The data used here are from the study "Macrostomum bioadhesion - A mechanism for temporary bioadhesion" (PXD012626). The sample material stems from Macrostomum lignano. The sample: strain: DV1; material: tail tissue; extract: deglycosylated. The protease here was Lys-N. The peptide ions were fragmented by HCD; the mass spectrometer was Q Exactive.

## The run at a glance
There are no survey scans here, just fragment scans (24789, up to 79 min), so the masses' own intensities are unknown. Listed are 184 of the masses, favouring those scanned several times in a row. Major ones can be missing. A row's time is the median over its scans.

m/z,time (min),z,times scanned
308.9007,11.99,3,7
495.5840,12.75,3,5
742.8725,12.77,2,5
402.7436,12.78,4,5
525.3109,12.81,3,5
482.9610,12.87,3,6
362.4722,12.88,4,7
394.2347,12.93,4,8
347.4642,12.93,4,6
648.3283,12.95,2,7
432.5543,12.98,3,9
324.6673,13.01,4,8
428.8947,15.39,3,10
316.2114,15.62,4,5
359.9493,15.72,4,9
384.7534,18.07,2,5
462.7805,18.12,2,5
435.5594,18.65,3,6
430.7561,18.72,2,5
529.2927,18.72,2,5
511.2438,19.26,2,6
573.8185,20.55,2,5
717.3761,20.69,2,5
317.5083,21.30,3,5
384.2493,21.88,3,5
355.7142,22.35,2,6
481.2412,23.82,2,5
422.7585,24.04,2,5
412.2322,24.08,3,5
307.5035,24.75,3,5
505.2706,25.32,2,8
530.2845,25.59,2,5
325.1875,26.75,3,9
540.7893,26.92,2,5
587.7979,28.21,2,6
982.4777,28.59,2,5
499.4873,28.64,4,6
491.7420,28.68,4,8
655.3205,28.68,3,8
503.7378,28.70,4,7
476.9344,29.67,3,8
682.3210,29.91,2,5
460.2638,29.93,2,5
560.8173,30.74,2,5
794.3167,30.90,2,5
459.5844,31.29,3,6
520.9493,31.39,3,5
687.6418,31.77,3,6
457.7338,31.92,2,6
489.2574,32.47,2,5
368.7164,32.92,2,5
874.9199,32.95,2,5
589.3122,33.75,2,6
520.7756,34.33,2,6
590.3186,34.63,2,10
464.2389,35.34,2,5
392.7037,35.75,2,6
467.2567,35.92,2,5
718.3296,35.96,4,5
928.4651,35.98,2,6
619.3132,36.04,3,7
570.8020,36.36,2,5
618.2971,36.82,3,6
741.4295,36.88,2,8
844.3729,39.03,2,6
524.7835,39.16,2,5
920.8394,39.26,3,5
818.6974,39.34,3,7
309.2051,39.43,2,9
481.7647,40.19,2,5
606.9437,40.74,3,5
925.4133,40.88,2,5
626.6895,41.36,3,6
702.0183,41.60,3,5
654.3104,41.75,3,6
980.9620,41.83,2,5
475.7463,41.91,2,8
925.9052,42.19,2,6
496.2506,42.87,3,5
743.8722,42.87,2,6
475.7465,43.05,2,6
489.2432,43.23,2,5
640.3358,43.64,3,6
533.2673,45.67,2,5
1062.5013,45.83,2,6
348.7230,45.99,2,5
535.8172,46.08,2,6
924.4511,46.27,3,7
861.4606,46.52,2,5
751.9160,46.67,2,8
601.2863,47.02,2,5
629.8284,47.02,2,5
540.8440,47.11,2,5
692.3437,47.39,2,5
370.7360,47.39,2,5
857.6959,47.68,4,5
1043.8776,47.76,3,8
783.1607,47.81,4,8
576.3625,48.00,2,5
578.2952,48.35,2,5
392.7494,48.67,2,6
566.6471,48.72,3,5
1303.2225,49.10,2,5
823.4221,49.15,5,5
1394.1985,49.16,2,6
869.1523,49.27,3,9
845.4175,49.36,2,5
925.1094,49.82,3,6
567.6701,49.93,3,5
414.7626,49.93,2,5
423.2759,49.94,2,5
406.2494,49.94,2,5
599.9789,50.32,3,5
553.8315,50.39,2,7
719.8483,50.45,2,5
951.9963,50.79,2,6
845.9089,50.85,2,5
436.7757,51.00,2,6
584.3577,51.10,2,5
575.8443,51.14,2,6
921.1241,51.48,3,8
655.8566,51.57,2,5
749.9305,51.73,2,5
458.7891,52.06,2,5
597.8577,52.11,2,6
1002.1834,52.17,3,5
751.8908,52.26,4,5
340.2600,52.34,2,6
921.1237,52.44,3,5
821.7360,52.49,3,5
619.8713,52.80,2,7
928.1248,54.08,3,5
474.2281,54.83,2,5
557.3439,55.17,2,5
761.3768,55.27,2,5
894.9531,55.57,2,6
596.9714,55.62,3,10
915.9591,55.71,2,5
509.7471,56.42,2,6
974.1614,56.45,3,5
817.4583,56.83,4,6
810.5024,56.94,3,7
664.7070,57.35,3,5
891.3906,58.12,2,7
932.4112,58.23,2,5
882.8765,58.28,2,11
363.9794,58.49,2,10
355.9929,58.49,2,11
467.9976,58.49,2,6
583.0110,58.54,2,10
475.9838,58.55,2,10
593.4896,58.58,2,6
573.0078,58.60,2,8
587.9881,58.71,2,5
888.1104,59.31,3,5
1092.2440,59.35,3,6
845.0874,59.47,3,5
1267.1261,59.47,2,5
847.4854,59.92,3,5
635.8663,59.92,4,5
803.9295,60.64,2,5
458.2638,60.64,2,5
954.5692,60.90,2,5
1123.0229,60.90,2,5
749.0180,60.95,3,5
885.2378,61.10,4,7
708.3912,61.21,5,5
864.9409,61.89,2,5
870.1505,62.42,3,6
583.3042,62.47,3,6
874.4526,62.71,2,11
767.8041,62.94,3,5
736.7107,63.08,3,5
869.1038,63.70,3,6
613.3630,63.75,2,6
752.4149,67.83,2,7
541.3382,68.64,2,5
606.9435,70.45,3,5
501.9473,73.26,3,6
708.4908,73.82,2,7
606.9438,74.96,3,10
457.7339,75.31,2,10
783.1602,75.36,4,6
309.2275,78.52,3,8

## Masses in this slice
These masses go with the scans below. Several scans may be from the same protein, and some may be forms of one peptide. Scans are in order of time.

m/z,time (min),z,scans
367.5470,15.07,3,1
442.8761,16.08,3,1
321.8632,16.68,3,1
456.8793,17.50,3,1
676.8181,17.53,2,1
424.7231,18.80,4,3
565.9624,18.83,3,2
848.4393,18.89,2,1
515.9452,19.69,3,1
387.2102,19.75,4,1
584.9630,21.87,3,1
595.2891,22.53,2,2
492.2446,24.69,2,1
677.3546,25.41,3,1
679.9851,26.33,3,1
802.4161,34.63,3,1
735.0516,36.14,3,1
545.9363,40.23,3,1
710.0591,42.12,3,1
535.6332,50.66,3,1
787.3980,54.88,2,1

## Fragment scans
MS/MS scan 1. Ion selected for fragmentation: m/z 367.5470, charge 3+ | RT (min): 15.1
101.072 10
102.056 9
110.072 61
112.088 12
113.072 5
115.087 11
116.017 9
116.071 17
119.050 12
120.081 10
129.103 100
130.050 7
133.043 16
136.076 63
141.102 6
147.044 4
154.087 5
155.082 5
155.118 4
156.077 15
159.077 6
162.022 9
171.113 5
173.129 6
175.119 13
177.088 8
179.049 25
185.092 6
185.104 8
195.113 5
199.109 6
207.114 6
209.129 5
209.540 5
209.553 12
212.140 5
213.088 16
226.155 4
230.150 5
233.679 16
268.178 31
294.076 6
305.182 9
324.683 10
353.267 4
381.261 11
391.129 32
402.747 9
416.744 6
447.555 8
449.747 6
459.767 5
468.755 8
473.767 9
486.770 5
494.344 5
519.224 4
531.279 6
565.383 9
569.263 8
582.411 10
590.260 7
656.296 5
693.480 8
Ion assignments: 179.049 -> y1, 294.076 -> y2, 391.129 -> y3, 519.224 -> y4, 590.260 -> y5, 486.770 -> y8++, 582.411 -> b5, 268.178 -> b2-NH3, 381.261 -> b3-NH3, 494.344 -> b4-NH3, 565.383 -> b5-NH3, 693.480 -> b6-NH3, 112.088 -> imm(R-NH3), 133.043 -> imm(C(cam))
Possible peptides:
  KRILAKPDC(cam), high
From: VWFD domain-containing protein (BOX15_Mlig026472g1, A0A267H9D8)

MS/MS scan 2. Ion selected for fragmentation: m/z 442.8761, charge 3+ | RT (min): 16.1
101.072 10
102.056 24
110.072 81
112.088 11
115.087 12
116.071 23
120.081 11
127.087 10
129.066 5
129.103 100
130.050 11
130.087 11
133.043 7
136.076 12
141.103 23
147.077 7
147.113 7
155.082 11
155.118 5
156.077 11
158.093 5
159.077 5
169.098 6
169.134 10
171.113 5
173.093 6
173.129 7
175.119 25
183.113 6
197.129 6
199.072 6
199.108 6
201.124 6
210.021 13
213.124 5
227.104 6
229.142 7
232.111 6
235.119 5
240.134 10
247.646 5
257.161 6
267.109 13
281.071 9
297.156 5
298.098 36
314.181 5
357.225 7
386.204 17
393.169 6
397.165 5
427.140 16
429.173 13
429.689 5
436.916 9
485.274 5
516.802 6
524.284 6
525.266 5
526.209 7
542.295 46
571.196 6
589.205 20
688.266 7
Ion assignments: 429.173 -> y4, 589.205 -> y5, 393.169 -> y7++, 257.161 -> b2, 386.204 -> b3, 485.274 -> b4, 542.295 -> b5, 571.196 -> y5-H2O, 240.134 -> b2-NH3, 524.284 -> b5-H2O, 525.266 -> b5-NH3, 397.165 -> int VC(cam)H, 427.140 -> int C(cam)HE, 526.209 -> int VC(cam)HE, 101.072 -> imm(Q), 102.056 -> imm(E), 110.072 -> imm(H), 133.043 -> imm(C(cam))
Possible peptides:
  KQEVGPVC(cam)HESG, high
From: VWFD domain-containing protein (BOX15_Mlig026472g1, A0A267H9D8)

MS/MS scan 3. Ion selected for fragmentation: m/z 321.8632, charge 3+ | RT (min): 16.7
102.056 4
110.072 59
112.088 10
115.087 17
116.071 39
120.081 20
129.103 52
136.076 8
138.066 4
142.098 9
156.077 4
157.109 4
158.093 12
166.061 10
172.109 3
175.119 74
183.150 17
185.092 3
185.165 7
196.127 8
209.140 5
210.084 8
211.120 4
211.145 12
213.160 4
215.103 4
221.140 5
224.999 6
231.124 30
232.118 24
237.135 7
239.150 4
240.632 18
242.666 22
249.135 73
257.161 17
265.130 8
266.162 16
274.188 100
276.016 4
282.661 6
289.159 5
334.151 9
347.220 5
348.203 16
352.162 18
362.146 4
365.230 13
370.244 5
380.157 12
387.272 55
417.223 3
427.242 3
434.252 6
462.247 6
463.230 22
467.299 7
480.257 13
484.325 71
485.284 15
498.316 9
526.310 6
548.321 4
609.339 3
Ion assignments: 175.119 -> y1, 274.188 -> y2, 387.272 -> y3, 484.325 -> y4, 242.666 -> y4++, 266.162 -> b2, 365.230 -> b3, 480.257 -> b4, 240.632 -> b4++, 289.159 -> b5++, 157.109 -> y1-H2O, 158.093 -> y1-NH3, 257.161 -> y2-NH3, 370.244 -> y3-NH3, 467.299 -> y4-NH3, 249.135 -> b2-NH3, 347.220 -> b3-H2O, 348.203 -> b3-NH3, 462.247 -> b4-H2O, 463.230 -> b4-NH3, 232.118 -> b4-NH3++, 183.150 -> int PL-CO, 185.165 -> int LV-CO, 209.140 -> int HV-CO, 211.145 -> int PL, 213.160 -> int LV, 215.103 -> int VD, 237.135 -> int HV, 352.162 -> int HVD, 110.072 -> imm(H), 112.088 -> imm(R-NH3)
Possible peptides:
  KHVDPLVR, high
From: Thymosin beta (BOX15_Mlig018236g1, A0A267EH22)

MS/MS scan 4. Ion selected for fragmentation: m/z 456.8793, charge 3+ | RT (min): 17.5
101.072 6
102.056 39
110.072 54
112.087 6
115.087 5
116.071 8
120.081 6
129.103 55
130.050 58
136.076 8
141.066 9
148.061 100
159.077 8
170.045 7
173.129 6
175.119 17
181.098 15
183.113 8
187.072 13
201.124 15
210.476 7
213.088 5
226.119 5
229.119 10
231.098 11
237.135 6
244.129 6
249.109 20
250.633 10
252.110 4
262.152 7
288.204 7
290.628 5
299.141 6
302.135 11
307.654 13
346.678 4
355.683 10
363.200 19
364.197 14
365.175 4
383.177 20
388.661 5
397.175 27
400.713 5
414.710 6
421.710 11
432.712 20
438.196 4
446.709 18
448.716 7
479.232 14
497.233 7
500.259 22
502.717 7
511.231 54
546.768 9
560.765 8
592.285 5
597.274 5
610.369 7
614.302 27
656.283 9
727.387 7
Ion assignments: 148.061 -> y1, 249.109 -> y2, 244.129 -> b2, 656.283 -> b5, 397.175 -> b6++, 446.709 -> b7++, 511.231 -> b8++, 560.765 -> b9++, 130.050 -> y1-H2O, 231.098 -> y2-H2O, 226.119 -> b2-H2O, 592.285 -> b5-CH4SO, 388.661 -> b6-NH3++, 438.196 -> b7-NH3++, 502.717 -> b8-NH3++, 173.129 -> int VT-CO, 183.113 -> int VT-H2O, 201.124 -> int VT, 229.119 -> int VE, 237.135 -> int HV, 101.072 -> imm(Q), 102.056 -> imm(E), 110.072 -> imm(H)
Possible peptides:
  KDQM(ox)HHVEVTE, high
From: Thymosin beta (BOX15_Mlig018236g1, A0A267EH22)

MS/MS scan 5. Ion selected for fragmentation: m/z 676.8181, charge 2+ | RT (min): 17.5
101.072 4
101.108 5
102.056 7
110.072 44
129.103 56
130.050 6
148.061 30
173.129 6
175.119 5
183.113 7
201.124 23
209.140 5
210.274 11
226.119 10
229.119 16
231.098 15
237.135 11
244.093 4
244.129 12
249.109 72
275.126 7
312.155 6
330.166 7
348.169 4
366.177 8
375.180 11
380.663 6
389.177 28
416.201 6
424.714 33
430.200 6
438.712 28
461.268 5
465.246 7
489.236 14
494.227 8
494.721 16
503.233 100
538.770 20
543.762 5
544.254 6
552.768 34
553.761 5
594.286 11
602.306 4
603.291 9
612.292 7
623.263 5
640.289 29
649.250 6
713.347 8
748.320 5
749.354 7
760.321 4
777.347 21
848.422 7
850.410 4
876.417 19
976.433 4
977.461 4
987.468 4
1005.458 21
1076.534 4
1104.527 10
Compared with scan 4, the neutral mass is about 15.99 Da lighter. Shared peaks include that scan's b2, y1 and y2. Moved by the same mass, divided by the ion's charge: scan 4's b5 to 640.289, b6++ to 389.177, b7++ to 438.712, b9++ to 552.768.
Ion assignments: 148.061 -> y1, 249.109 -> y2, 713.347 -> y6, 850.410 -> y7, 244.129 -> b2, 503.233 -> b4, 640.289 -> b5, 777.347 -> b6, 389.177 -> b6++, 876.417 -> b7, 438.712 -> b7++, 1005.458 -> b8, 1104.527 -> b9, 552.768 -> b9++, 603.291 -> b10++, 130.050 -> y1-H2O, 231.098 -> y2-H2O, 330.166 -> y3-H2O, 348.169 -> y6-H2O++, 226.119 -> b2-H2O, 623.263 -> b5-NH3, 760.321 -> b6-NH3, 380.663 -> b6-NH3++, 430.200 -> b7-NH3++, 494.227 -> b8-H2O++, 494.721 -> b8-NH3++, 543.762 -> b9-H2O++, 544.254 -> b9-NH3++, 594.286 -> b10-H2O++, 101.108 -> a1, 612.292 -> a5, 749.354 -> a6, 848.422 -> a7, 977.461 -> a8, 1076.534 -> a9, 173.129 -> int VT-CO, 183.113 -> int VT-H2O, 201.124 -> int VT, 209.140 -> int HV-CO, 229.119 -> int VE, 237.135 -> int HV, 244.093 -> int DQ, 275.126 -> int HH, 366.177 -> int HVE, 465.246 -> int HVEV, 101.072 -> imm(Q), 102.056 -> imm(E), 110.072 -> imm(H)
Possible peptides:
  KDQMHHVEVTE, high
From: Thymosin beta (BOX15_Mlig018236g1, A0A267EH22)

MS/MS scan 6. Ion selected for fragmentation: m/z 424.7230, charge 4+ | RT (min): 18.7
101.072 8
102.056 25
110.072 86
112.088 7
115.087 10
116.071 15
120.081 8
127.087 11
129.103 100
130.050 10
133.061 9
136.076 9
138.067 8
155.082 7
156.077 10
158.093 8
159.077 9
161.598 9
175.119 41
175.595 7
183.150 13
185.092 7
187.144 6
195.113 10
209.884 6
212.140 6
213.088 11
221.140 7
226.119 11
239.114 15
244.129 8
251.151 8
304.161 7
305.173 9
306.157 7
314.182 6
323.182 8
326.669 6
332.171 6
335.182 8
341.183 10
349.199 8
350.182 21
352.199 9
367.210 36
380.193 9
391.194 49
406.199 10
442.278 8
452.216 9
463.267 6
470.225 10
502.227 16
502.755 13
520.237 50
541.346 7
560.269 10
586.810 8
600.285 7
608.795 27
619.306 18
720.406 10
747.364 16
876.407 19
Ion assignments: 175.119 -> y1, 304.161 -> y2, 391.194 -> y3, 520.237 -> y4, 619.306 -> y5, 747.364 -> y6, 876.407 -> y7, 502.755 -> y8++, 560.269 -> y9++, 608.795 -> y10++, 406.199 -> y10+++, 367.210 -> b3, 158.093 -> y1-NH3, 502.227 -> y4-H2O, 600.285 -> y10-NH3++, 212.140 -> b2-H2O, 349.199 -> b3-H2O, 350.182 -> b3-NH3, 175.595 -> b3-NH3++, 463.267 -> b4-NH3, 185.092 -> int PD-CO, 213.088 -> int PD, 239.114 -> int TH, 244.129 -> int DK, 251.151 -> int HL, 341.183 -> int PDK, 352.199 -> int THL, 470.225 -> int PDKE, 101.072 -> imm(Q), 102.056 -> imm(E), 110.072 -> imm(H), 112.088 -> imm(R-NH3)
Possible peptides:
  KTHLPDKEQVESER, high
From: Thymosin beta (BOX15_Mlig018236g1, A0A267EH22)

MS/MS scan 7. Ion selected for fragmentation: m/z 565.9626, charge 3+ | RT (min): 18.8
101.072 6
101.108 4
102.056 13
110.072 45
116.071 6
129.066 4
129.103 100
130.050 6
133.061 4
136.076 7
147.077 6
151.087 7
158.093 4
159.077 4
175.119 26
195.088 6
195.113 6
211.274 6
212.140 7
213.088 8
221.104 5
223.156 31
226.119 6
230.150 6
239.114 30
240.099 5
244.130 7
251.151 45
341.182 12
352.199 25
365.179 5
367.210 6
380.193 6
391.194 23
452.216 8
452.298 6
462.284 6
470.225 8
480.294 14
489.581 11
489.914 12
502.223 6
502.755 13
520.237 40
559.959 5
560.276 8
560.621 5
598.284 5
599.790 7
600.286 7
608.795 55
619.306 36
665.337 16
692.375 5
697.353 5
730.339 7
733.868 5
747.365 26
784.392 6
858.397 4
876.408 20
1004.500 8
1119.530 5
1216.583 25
The same neutral mass as scan 6, at another charge and at about the same time. Shared peaks include scan 6's y1, y3, y4, y5, y6, y7, y8++ and y10++.
Ion assignments: 175.119 -> y1, 391.194 -> y3, 520.237 -> y4, 619.306 -> y5, 747.365 -> y6, 876.408 -> y7, 1004.500 -> y8, 502.755 -> y8++, 1119.530 -> y9, 1216.583 -> y10, 608.795 -> y10++, 665.337 -> y11++, 733.868 -> y12++, 489.581 -> y12+++, 784.392 -> y13++, 230.150 -> b2, 367.210 -> b3, 480.294 -> b4, 692.375 -> b6, 158.093 -> y1-NH3, 502.223 -> y4-H2O, 730.339 -> y6-NH3, 365.179 -> y6-H2O++, 858.397 -> y7-H2O, 599.790 -> y10-H2O++, 600.286 -> y10-NH3++, 212.140 -> b2-H2O, 462.284 -> b4-H2O, 101.108 -> a1, 452.298 -> a4, 559.959 -> p-H2O+++, 213.088 -> int PD, 221.104 -> int TH-H2O, 223.156 -> int HL-CO, 239.114 -> int TH, 244.130 -> int DK, 251.151 -> int HL, 341.182 -> int PDK, 352.199 -> int THL, 470.225 -> int PDKE, 598.284 -> int PDKEQ, 697.353 -> int PDKEQV, 101.072 -> imm(Q), 102.056 -> imm(E), 110.072 -> imm(H), 489.914 -> y12+++ M+1
Possible peptides:
  KTHLPDKEQVESER, high
From: Thymosin beta (BOX15_Mlig018236g1, A0A267EH22)

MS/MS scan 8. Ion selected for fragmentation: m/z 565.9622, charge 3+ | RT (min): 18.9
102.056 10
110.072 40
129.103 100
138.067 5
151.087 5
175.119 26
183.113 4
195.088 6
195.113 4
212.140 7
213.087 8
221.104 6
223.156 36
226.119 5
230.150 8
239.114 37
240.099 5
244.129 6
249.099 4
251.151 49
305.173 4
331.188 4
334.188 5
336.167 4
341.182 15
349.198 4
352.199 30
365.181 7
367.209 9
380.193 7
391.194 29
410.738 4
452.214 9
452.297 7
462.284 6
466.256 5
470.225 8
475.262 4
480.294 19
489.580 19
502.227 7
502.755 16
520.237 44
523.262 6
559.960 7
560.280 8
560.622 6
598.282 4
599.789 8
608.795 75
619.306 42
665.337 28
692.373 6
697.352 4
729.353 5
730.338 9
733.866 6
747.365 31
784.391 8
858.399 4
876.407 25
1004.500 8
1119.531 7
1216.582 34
Same precursor as scan 7 and at about the same time. Recurring here: that scan's y8++, y9, y10, y10++, y11++, y12++, y12+++ and y13++.
Ion assignments: 175.119 -> y1, 391.194 -> y3, 520.237 -> y4, 619.306 -> y5, 747.365 -> y6, 876.407 -> y7, 1004.500 -> y8, 502.755 -> y8++, 1119.531 -> y9, 1216.582 -> y10, 608.795 -> y10++, 665.337 -> y11++, 733.866 -> y12++, 489.580 -> y12+++, 784.391 -> y13++, 523.262 -> y13+++, 230.150 -> b2, 367.209 -> b3, 480.294 -> b4, 692.373 -> b6, 410.738 -> b7++, 475.262 -> b8++, 502.227 -> y4-H2O, 729.353 -> y6-H2O, 730.338 -> y6-NH3, 365.181 -> y6-H2O++, 858.399 -> y7-H2O, 599.789 -> y10-H2O++, 212.140 -> b2-H2O, 349.198 -> b3-H2O, 462.284 -> b4-H2O, 466.256 -> b8-H2O++, 452.297 -> a4, 559.960 -> p-H2O+++, 560.280 -> p-NH3+++, 213.087 -> int PD, 221.104 -> int TH-H2O, 223.156 -> int HL-CO, 239.114 -> int TH, 244.129 -> int DK, 251.151 -> int HL, 334.188 -> int THL-H2O, 341.182 -> int PDK, 352.199 -> int THL, 470.225 -> int PDKE, 598.282 -> int PDKEQ, 697.352 -> int PDKEQV, 102.056 -> imm(E), 110.072 -> imm(H)
Possible peptides:
  KTHLPDKEQVESER, high
From: Thymosin beta (BOX15_Mlig018236g1, A0A267EH22)

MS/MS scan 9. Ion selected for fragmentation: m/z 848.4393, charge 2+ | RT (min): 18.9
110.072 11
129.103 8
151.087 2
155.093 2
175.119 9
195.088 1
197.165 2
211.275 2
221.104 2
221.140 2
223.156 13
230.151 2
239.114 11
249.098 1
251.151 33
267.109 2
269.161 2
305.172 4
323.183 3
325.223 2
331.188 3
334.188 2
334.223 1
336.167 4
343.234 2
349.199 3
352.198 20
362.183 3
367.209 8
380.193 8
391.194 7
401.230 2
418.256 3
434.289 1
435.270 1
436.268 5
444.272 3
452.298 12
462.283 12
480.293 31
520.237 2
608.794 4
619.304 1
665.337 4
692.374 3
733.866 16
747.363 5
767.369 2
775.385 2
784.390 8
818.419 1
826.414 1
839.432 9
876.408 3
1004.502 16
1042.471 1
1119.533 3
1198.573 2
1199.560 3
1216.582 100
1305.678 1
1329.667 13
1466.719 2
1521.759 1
Same neutral mass as scan 8, at another charge and at about the same time. The peaks in common include that scan's y7, y8, y9, y10, y10++, y11++, y12++ and y13++.
Ion assignments: 175.119 -> y1, 391.194 -> y3, 520.237 -> y4, 619.304 -> y5, 747.363 -> y6, 876.408 -> y7, 1004.502 -> y8, 1119.533 -> y9, 1216.582 -> y10, 608.794 -> y10++, 1329.667 -> y11, 665.337 -> y11++, 1466.719 -> y12, 733.866 -> y12++, 784.390 -> y13++, 230.151 -> b2, 367.209 -> b3, 480.293 -> b4, 692.374 -> b6, 1305.678 -> b11, 1521.759 -> b13, 1198.573 -> y10-H2O, 1199.560 -> y10-NH3, 775.385 -> y13-H2O++, 349.199 -> b3-H2O, 462.283 -> b4-H2O, 452.298 -> a4, 839.432 -> p-H2O++, 221.104 -> int TH-H2O, 223.156 -> int HL-CO, 239.114 -> int TH, 251.151 -> int HL, 334.188 -> int THL-H2O, 352.198 -> int THL, 110.072 -> imm(H)
Possible peptides:
  KTHLPDKEQVESER, high
From: Thymosin beta (BOX15_Mlig018236g1, A0A267EH22)

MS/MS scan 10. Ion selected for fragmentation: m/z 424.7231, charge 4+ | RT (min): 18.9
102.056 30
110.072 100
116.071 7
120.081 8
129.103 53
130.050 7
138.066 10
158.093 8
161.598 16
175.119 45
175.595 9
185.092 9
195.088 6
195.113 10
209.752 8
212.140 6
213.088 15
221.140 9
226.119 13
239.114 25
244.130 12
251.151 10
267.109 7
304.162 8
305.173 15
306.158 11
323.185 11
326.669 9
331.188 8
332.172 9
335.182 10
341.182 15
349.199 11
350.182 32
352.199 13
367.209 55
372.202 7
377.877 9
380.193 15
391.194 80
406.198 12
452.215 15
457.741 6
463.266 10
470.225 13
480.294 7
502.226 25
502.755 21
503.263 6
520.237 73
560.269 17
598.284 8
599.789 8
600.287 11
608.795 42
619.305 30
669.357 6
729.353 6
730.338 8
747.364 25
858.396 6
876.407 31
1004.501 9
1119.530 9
Same precursor as scan 6 and at about the same time. The peaks in common include that scan's y4, y5, y6, y7, y8++, y9++, y10++ and y10+++.
Ion assignments: 175.119 -> y1, 304.162 -> y2, 391.194 -> y3, 520.237 -> y4, 619.305 -> y5, 747.364 -> y6, 876.407 -> y7, 1004.501 -> y8, 502.755 -> y8++, 1119.530 -> y9, 560.269 -> y9++, 608.795 -> y10++, 406.198 -> y10+++, 367.209 -> b3, 480.294 -> b4, 158.093 -> y1-NH3, 502.226 -> y4-H2O, 729.353 -> y6-H2O, 730.338 -> y6-NH3, 858.396 -> y7-H2O, 599.789 -> y10-H2O++, 600.287 -> y10-NH3++, 212.140 -> b2-H2O, 349.199 -> b3-H2O, 350.182 -> b3-NH3, 175.595 -> b3-NH3++, 463.266 -> b4-NH3, 185.092 -> int PD-CO, 213.088 -> int PD, 239.114 -> int TH, 244.130 -> int DK, 251.151 -> int HL, 341.182 -> int PDK, 352.199 -> int THL, 470.225 -> int PDKE, 598.284 -> int PDKEQ, 102.056 -> imm(E), 110.072 -> imm(H)
Possible peptides:
  KTHLPDKEQVESER, high
From: Thymosin beta (BOX15_Mlig018236g1, A0A267EH22)

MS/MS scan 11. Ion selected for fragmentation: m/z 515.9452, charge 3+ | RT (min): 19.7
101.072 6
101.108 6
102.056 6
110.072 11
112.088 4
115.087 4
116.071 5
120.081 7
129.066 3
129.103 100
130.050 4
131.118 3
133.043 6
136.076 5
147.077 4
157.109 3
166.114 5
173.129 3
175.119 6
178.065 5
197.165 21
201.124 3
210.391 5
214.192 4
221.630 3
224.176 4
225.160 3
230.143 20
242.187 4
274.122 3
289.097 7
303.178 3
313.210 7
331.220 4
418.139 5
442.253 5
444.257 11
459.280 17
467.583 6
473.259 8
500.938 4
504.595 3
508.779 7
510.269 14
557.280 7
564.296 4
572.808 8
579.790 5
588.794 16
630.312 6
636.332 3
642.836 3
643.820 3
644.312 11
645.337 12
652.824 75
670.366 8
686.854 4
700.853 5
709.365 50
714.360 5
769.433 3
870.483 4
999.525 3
Ion assignments: 147.077 -> y1, 303.178 -> y2, 459.280 -> y3, 230.143 -> y3++, 444.257 -> y7++, 508.779 -> y8++, 572.808 -> y9++, 652.824 -> y10++, 709.365 -> y11++, 242.187 -> b2, 129.066 -> y1-H2O, 130.050 -> y1-NH3, 442.253 -> y3-NH3, 221.630 -> y3-NH3++, 557.280 -> y4-NH3, 670.366 -> y5-NH3, 769.433 -> y6-NH3, 870.483 -> y7-NH3, 999.525 -> y8-NH3, 564.296 -> y9-NH3++, 643.820 -> y10-H2O++, 644.312 -> y10-NH3++, 700.853 -> y11-NH3++, 224.176 -> b2-H2O, 225.160 -> b2-NH3, 101.108 -> a1, 214.192 -> a2, 510.269 -> p-NH3+++, 173.129 -> int TV-CO, 201.124 -> int TV, 274.122 -> int IC(cam), 289.097 -> int C(cam)Q, 313.210 -> int RR, 418.139 -> int C(cam)QE, 101.072 -> imm(Q), 102.056 -> imm(E), 112.088 -> imm(R-NH3), 133.043 -> imm(C(cam))
Possible peptides:
  KIC(cam)QETVIDRRQ, high
From: VWFD domain-containing protein (BOX15_Mlig026472g1, A0A267H9D8)

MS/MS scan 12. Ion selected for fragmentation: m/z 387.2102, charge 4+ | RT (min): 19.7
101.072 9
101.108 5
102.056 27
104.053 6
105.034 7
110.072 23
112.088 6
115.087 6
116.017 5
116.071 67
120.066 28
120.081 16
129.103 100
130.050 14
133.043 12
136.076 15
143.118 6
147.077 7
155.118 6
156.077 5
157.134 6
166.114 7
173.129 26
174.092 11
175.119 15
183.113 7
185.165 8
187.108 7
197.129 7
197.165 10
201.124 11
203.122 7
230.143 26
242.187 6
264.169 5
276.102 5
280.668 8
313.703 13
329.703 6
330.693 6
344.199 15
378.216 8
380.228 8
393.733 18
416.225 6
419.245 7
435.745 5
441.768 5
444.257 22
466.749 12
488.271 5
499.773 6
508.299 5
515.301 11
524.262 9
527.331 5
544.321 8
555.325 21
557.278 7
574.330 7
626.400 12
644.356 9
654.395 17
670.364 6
Same neutral mass as scan 11, at another charge and at about the same time. The peaks in common include that scan's b2, y1, y3++ and y7++.
Ion assignments: 147.077 -> y1, 230.143 -> y3++, 344.199 -> y5++, 393.733 -> y6++, 444.257 -> y7++, 242.187 -> b2, 130.050 -> y1-NH3, 557.278 -> y4-NH3, 670.364 -> y5-NH3, 435.745 -> y7-NH3++, 499.773 -> y8-H2O++, 101.108 -> a1, 101.072 -> imm(Q), 102.056 -> imm(E), 112.088 -> imm(R-NH3), 133.043 -> imm(C(cam))
Possible peptides:
  KIC(cam)QETVIDRRQ, high
From: VWFD domain-containing protein (BOX15_Mlig026472g1, A0A267H9D8)

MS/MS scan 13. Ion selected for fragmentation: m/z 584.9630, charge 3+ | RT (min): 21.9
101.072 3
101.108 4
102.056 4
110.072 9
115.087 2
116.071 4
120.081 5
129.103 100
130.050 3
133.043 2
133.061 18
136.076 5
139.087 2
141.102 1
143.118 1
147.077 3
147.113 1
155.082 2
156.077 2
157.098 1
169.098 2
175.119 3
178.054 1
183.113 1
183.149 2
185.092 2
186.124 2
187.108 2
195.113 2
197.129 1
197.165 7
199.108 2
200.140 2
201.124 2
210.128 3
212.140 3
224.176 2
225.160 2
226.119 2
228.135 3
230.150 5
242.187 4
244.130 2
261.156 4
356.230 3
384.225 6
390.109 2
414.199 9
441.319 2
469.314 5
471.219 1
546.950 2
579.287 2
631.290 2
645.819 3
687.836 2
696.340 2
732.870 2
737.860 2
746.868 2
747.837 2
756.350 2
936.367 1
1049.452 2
Ion assignments: 133.061 -> y1, 261.156 -> y2, 756.350 -> y12++, 242.187 -> b2, 631.290 -> b5, 645.819 -> b10++, 696.340 -> b11++, 746.868 -> b12++, 244.130 -> y2-NH3, 747.837 -> y12-NH3++, 224.176 -> b2-H2O, 225.160 -> b2-NH3, 687.836 -> b11-NH3++, 737.860 -> b12-H2O++, 101.108 -> a1, 579.287 -> p-NH3+++, 390.109 -> int C(cam)ND, 101.072 -> imm(Q), 102.056 -> imm(E), 120.081 -> imm(F), 133.043 -> imm(C(cam))
Possible peptides:
  KIC(cam)NDQVRFETTKN, fairly high
From: VWFD domain-containing protein (BOX15_Mlig026472g1, A0A267H9D8)

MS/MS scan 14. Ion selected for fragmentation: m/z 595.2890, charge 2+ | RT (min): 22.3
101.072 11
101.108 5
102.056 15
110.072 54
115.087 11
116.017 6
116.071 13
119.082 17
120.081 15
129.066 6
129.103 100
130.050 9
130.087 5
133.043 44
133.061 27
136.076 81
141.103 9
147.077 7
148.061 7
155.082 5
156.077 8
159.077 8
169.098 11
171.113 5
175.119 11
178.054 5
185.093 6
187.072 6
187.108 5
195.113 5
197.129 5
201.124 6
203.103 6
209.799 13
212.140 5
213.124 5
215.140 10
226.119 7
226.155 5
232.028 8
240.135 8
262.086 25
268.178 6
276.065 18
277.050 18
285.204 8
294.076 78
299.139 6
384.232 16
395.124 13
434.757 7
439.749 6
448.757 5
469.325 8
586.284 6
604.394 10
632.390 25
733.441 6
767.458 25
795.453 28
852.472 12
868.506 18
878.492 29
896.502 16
Ion assignments: 294.076 -> y2, 395.124 -> y3, 285.204 -> b2, 469.325 -> b4, 632.390 -> b5, 795.453 -> b6, 896.502 -> b7, 448.757 -> b7++, 276.065 -> y2-H2O, 268.178 -> b2-NH3, 878.492 -> b7-H2O, 439.749 -> b7-H2O++, 101.108 -> a1, 604.394 -> a5, 767.458 -> a6, 868.506 -> a7, 586.284 -> p-H2O++, 133.043 -> imm(C(cam)), 136.076 -> imm(Y)
Possible peptides:
  KRIAYYTC(cam)D, high
From: VWFD domain-containing protein (BOX15_Mlig026472g1, A0A267H9D8)

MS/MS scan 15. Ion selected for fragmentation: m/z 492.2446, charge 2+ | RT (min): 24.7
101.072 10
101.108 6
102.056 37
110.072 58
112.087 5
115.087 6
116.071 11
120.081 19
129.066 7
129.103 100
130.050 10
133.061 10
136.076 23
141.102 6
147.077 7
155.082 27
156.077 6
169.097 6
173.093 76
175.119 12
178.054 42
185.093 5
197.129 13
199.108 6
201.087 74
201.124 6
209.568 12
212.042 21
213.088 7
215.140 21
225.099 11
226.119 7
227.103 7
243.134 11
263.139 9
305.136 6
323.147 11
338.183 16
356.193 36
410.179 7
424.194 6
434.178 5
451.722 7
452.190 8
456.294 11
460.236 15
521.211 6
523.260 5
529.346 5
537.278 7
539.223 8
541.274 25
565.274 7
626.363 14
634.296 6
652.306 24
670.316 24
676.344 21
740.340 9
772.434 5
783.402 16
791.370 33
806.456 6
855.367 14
Ion assignments: 356.193 -> y3, 541.274 -> y5, 670.316 -> y6, 783.402 -> y7, 201.087 -> b2, 201.124 -> y2-H2O, 338.183 -> y3-H2O, 523.260 -> y5-H2O, 652.306 -> y6-H2O, 173.093 -> a2, 323.147 -> int GQH, 410.179 -> int GQHS, 452.190 -> int EGQH, 101.072 -> imm(Q), 102.056 -> imm(E), 110.072 -> imm(H)
Possible peptides:
  AEIEGQHSL, high
From: Thymosin beta (BOX15_Mlig018236g1, A0A267EH22)

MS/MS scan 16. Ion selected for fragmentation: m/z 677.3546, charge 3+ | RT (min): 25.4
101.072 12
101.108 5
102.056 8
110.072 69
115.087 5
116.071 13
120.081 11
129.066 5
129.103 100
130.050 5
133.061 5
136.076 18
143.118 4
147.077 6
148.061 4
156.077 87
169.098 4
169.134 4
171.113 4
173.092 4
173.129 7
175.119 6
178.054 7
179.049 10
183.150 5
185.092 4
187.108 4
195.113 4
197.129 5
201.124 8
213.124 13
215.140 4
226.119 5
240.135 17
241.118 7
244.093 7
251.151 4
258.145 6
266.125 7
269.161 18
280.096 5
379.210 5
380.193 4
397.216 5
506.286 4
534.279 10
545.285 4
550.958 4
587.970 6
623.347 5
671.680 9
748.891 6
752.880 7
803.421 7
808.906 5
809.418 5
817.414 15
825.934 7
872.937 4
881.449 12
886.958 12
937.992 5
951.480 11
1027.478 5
Ion assignments: 156.077 -> y1, 269.161 -> y2, 397.216 -> y3, 534.279 -> y4, 886.958 -> y14++, 951.480 -> y15++, 258.145 -> b2, 506.286 -> b8++, 748.891 -> b12++, 817.414 -> b13++, 881.449 -> b14++, 937.992 -> b15++, 251.151 -> y2-H2O, 379.210 -> y3-H2O, 380.193 -> y3-NH3, 240.135 -> b2-H2O, 241.118 -> b2-NH3, 808.906 -> b13-NH3++, 872.937 -> b14-NH3++, 101.108 -> a1, 671.680 -> p-NH3+++, 244.093 -> int QD, 266.125 -> int HQ, 101.072 -> imm(Q), 102.056 -> imm(E), 110.072 -> imm(H)
Possible peptides:
  KEVQLRQEIEQDHQLH, fairly high
From: Thymosin beta (BOX15_Mlig018236g1, A0A267EH22)

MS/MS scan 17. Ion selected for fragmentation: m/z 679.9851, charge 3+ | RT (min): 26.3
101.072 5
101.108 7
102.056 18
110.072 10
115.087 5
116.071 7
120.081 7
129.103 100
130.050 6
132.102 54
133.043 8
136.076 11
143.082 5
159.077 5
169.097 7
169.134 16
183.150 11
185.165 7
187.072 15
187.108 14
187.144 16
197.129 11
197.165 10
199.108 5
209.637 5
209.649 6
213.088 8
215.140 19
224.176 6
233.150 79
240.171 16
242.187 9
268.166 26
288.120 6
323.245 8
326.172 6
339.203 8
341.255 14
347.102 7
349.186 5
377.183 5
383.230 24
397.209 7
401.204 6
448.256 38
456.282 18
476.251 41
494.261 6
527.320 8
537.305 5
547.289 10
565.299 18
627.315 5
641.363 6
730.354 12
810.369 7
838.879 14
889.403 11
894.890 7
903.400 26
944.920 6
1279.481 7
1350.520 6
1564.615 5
Ion assignments: 132.102 -> y1, 233.150 -> y2, 242.187 -> b2, 341.255 -> b3, 456.282 -> b4, 527.320 -> b5, 641.363 -> b6, 730.354 -> b13++, 810.369 -> b14++, 838.879 -> b15++, 903.400 -> b16++, 215.140 -> y2-H2O, 401.204 -> y4-H2O, 224.176 -> b2-H2O, 323.245 -> b3-H2O, 894.890 -> b16-NH3++, 944.920 -> b17-H2O++, 101.108 -> a1, 288.120 -> int GET, 347.102 -> int EC(cam)G, 102.056 -> imm(E), 133.043 -> imm(C(cam))
Possible peptides:
  KLVDANTSNARC(cam)EC(cam)GETL, high
From: VWFD domain-containing protein (BOX15_Mlig026472g1, A0A267H9D8)

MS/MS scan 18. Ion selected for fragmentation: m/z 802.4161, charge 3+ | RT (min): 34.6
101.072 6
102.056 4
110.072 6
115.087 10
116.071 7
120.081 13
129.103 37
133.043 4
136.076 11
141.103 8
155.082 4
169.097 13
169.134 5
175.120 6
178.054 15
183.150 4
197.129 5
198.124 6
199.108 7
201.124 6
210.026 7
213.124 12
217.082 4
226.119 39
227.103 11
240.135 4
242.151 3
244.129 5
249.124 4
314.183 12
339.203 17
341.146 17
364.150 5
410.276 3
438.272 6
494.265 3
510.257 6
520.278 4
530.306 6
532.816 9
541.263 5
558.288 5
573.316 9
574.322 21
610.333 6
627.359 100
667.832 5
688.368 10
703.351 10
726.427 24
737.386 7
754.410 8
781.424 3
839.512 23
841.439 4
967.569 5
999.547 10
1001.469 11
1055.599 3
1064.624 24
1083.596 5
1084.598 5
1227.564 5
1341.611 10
Ion assignments: 175.120 -> y1, 530.306 -> y5, 627.359 -> y6, 314.183 -> y6++, 726.427 -> y7, 839.512 -> y8, 967.569 -> y9, 1064.624 -> y10, 532.816 -> y10++, 558.288 -> b5, 754.410 -> b7, 841.439 -> b8, 1001.469 -> b9, 1227.564 -> b11, 1341.611 -> b12, 610.333 -> y6-NH3, 541.263 -> b5-NH3, 737.386 -> b7-NH3, 155.082 -> int PG, 169.134 -> int PV-CO, 197.129 -> int PV, 198.124 -> int PQ-CO, 199.108 -> int PE-CO, 217.082 -> int SE, 226.119 -> int PQ, 227.103 -> int PE, 242.151 -> int QL, 339.203 -> int PQL, 341.146 -> int ENP, 438.272 -> int PQLV, 101.072 -> imm(Q), 102.056 -> imm(E), 133.043 -> imm(C(cam))
Possible peptides:
  KVSENPVSC(cam)PENPQLVPGALNR, high
From: VWFD domain-containing protein (BOX15_Mlig026472g1, A0A267H9D8)

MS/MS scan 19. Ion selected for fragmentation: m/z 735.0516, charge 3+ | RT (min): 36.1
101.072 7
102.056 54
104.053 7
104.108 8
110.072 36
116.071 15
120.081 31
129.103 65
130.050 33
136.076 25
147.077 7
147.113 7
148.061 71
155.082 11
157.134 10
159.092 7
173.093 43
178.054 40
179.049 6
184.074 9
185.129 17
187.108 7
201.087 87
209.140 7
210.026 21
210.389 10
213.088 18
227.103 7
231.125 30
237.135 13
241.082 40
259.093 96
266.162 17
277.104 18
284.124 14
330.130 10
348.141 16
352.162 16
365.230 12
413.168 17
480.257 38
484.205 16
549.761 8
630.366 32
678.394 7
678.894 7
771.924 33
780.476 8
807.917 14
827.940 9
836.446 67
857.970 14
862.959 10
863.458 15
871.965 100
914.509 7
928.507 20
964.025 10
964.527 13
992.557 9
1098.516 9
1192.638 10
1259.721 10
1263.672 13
Relative to scan 3, this peptide measures about 1239.57 Da heavier. The peaks in common include that scan's b2, b3 and b4.
Ion assignments: 148.061 -> y1, 277.104 -> y2, 348.141 -> y3, 266.162 -> b2, 365.230 -> b3, 480.257 -> b4, 1259.721 -> b11, 630.366 -> b11++, 678.894 -> b12++, 771.924 -> b14++, 836.446 -> b15++, 871.965 -> b16++, 928.507 -> b17++, 964.025 -> b18++, 130.050 -> y1-H2O, 259.093 -> y2-H2O, 330.130 -> y3-H2O, 827.940 -> b15-NH3++, 862.959 -> b16-H2O++, 863.458 -> b16-NH3++, 157.134 -> int AI-CO, 173.093 -> int AE-CO, 185.129 -> int AI, 201.087 -> int AE, 209.140 -> int HV-CO, 213.088 -> int DP, 237.135 -> int HV, 284.124 -> int PDA, 352.162 -> int HVD, 413.168 -> int PDAE, 484.205 -> int PDAEA, 102.056 -> imm(E), 110.072 -> imm(H), 964.527 -> b18++ M+1
Possible peptides:
  KHVDPLVRNSLPDAEAIAEE, high
From: Thymosin beta (BOX15_Mlig018236g1, A0A267EH22)

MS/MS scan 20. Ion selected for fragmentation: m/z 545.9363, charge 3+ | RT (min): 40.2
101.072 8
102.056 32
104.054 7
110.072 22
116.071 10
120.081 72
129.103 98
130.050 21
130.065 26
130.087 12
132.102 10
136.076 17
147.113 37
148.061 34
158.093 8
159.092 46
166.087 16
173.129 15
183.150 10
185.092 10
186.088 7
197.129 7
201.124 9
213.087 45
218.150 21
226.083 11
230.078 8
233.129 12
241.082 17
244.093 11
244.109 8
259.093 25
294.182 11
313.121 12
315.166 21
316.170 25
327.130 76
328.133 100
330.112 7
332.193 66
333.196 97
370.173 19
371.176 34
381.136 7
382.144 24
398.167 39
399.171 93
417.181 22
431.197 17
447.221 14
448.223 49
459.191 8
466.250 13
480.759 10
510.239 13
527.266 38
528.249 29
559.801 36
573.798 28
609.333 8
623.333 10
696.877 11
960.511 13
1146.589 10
Ion assignments: 148.061 -> y1, 960.511 -> b8, 480.759 -> b8++, 1146.589 -> b9, 573.798 -> b9++, 623.333 -> b10++, 130.050 -> y1-H2O, 259.093 -> y2-H2O, 102.056 -> imm(E), 120.081 -> imm(F), 159.092 -> imm(W)
Possible peptides:
  KC(cam)TRPIFGWVNEE, fairly high
From: VWFD domain-containing protein (BOX15_Mlig026472g1, A0A267H9D8)

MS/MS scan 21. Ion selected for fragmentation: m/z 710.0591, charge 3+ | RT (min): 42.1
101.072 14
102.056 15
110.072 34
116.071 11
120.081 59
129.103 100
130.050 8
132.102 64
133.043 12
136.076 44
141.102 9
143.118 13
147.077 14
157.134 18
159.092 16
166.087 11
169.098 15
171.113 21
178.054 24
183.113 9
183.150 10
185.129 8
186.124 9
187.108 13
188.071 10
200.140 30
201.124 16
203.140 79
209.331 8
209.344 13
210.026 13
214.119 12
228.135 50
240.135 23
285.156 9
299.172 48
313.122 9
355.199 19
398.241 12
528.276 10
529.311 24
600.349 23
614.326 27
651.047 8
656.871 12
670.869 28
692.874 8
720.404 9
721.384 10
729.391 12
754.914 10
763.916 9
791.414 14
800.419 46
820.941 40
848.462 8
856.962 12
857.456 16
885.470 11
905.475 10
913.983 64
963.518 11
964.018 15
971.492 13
Ion assignments: 132.102 -> y1, 203.140 -> y2, 692.874 -> b12++, 721.384 -> b13++, 800.419 -> b15++, 856.962 -> b16++, 885.470 -> b17++, 913.983 -> b18++, 963.518 -> b19++, 185.129 -> y2-H2O, 355.199 -> b3-NH3, 791.414 -> b15-H2O++, 905.475 -> b18-NH3++, 214.119 -> int GGV, 228.135 -> int GLG, 285.156 -> int GLGG, 133.043 -> imm(C(cam)), 857.456 -> b16++ M+1, 964.018 -> b19++ M+1
Possible peptides:
  KDKNARILDVC(cam)AGTGLGGVAL, fairly high
From: MTS domain-containing protein (A0A1I8IBM4)

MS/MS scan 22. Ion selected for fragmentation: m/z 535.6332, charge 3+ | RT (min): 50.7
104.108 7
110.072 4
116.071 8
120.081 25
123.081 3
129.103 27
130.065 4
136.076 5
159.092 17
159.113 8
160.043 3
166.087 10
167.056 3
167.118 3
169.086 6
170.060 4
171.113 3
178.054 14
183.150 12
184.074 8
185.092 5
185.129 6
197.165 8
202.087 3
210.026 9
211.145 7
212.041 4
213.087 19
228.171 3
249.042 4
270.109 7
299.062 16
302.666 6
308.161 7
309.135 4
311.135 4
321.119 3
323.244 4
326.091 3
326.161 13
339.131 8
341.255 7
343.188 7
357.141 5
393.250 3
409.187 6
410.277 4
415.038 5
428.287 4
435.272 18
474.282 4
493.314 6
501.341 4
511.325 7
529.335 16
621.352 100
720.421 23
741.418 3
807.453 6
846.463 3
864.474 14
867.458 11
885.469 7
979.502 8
Ion assignments: 166.087 -> y1, 435.272 -> y3, 621.352 -> y4, 720.421 -> y5, 807.453 -> y6, 864.474 -> y7, 979.502 -> y8, 228.171 -> b2, 341.255 -> b3, 428.287 -> b4, 529.335 -> b5, 741.418 -> b7, 885.469 -> b9, 302.666 -> y4-NH3++, 846.463 -> y7-H2O, 211.145 -> b2-NH3, 323.244 -> b3-H2O, 410.277 -> b4-H2O, 511.325 -> b5-H2O, 867.458 -> b9-H2O, 501.341 -> a5, 185.092 -> int PD-CO, 213.087 -> int PD, 270.109 -> int PDG, 343.188 -> int WR, 357.141 -> int PDGS, 120.081 -> imm(F), 159.092 -> imm(W)
Possible peptides:
  KVLSTPDGSVWRLF, high
From: VWFD domain-containing protein (BOX15_Mlig026472g1, A0A267H9D8)

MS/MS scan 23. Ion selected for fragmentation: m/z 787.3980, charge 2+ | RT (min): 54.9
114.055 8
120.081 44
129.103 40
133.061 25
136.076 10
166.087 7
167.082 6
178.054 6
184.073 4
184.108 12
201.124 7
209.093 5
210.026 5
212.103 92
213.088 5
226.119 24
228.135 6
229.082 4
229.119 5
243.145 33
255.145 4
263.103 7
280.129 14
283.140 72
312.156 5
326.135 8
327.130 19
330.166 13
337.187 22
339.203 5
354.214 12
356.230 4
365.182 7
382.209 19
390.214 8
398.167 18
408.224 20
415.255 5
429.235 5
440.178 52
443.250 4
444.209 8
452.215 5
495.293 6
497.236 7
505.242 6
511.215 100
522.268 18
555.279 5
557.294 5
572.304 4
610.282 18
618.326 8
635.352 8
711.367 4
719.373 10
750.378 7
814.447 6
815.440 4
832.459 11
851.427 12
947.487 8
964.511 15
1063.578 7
Ion assignments: 133.061 -> y1, 280.129 -> y2, 408.224 -> y3, 522.268 -> y4, 635.352 -> y5, 750.378 -> y6, 851.427 -> y7, 964.511 -> y8, 1063.578 -> y9, 114.055 -> b1, 229.082 -> b2, 326.135 -> b3, 440.178 -> b4, 511.215 -> b5, 610.282 -> b6, 263.103 -> y2-NH3, 390.214 -> y3-H2O, 505.242 -> y4-NH3, 618.326 -> y5-NH3, 947.487 -> y8-NH3, 184.108 -> int PN-CO, 201.124 -> int DI-CO, 212.103 -> int PN, 213.088 -> int DP, 228.135 -> int IN, 229.119 -> int DI, 243.145 -> int NK, 283.140 -> int PNA, 312.156 -> int LTD-H2O, 327.130 -> int DPN, 330.166 -> int LTD, 356.230 -> int INK, 382.209 -> int PNAV, 398.167 -> int DPNA, 429.235 -> int VLTD, 443.250 -> int LTDI, 444.209 -> int TDIN, 495.293 -> int PNAVL, 120.081 -> imm(F)
Possible peptides:
  (ac)-ADPNAVLTDINKFN, high
From: Thymosin beta (BOX15_Mlig018236g1, A0A267EH22)

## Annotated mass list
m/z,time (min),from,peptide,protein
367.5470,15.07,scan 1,KRILAKPDC(cam),VWFD domain-containing protein (A0A267H9D8)
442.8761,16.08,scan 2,KQEVGPVC(cam)HESG,VWFD domain-containing protein (A0A267H9D8)
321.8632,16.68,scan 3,KHVDPLVR,Thymosin beta (A0A267EH22)
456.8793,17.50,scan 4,KDQM(ox)HHVEVTE,Thymosin beta (A0A267EH22)
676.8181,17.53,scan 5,KDQMHHVEVTE,Thymosin beta (A0A267EH22)
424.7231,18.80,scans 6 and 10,KTHLPDKEQVESER,Thymosin beta (A0A267EH22)
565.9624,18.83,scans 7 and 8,KTHLPDKEQVESER,Thymosin beta (A0A267EH22)
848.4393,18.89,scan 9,KTHLPDKEQVESER,Thymosin beta (A0A267EH22)
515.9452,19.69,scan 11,KIC(cam)QETVIDRRQ,VWFD domain-containing protein (A0A267H9D8)
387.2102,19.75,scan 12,KIC(cam)QETVIDRRQ,VWFD domain-containing protein (A0A267H9D8)
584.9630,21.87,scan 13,KIC(cam)NDQVRFETTKN,VWFD domain-containing protein (A0A267H9D8)
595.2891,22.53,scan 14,KRIAYYTC(cam)D,VWFD domain-containing protein (A0A267H9D8)
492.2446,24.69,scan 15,AEIEGQHSL,Thymosin beta (A0A267EH22)
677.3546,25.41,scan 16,KEVQLRQEIEQDHQLH,Thymosin beta (A0A267EH22)
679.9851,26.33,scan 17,KLVDANTSNARC(cam)EC(cam)GETL,VWFD domain-containing protein (A0A267H9D8)
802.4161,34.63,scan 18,KVSENPVSC(cam)PENPQLVPGALNR,VWFD domain-containing protein (A0A267H9D8)
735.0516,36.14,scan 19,KHVDPLVRNSLPDAEAIAEE,Thymosin beta (A0A267EH22)
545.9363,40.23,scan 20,KC(cam)TRPIFGWVNEE,VWFD domain-containing protein (A0A267H9D8)
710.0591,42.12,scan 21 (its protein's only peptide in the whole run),KDKNARILDVC(cam)AGTGLGGVAL,MTS domain-containing protein (A0A1I8IBM4) (rests on one peptide)
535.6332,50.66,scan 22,KVLSTPDGSVWRLF,VWFD domain-containing protein (A0A267H9D8)
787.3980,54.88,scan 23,(ac)-ADPNAVLTDINKFN,Thymosin beta (A0A267EH22)

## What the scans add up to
- Scans 1, 2, 11, 12, 13, 14, 17, 18, 20 and 22: 9 peptides of VWFD domain-containing protein (BOX15_Mlig026472g1, A0A267H9D8). These scans cover residues 754-762, 896-913, 1044-1055, 1573-1581, 1616-1629, 1730-1742, 2080-2091, 2873-2894 and 3519-3532 of its 3797 residues.
- Scans 3, 4, 5, 6, 7, 8, 9, 10, 15, 16, 19 and 23: 7 peptides of Thymosin beta (BOX15_Mlig018236g1, A0A267EH22). These scans cover residues 2-56 and 83-111 of its 118 residues.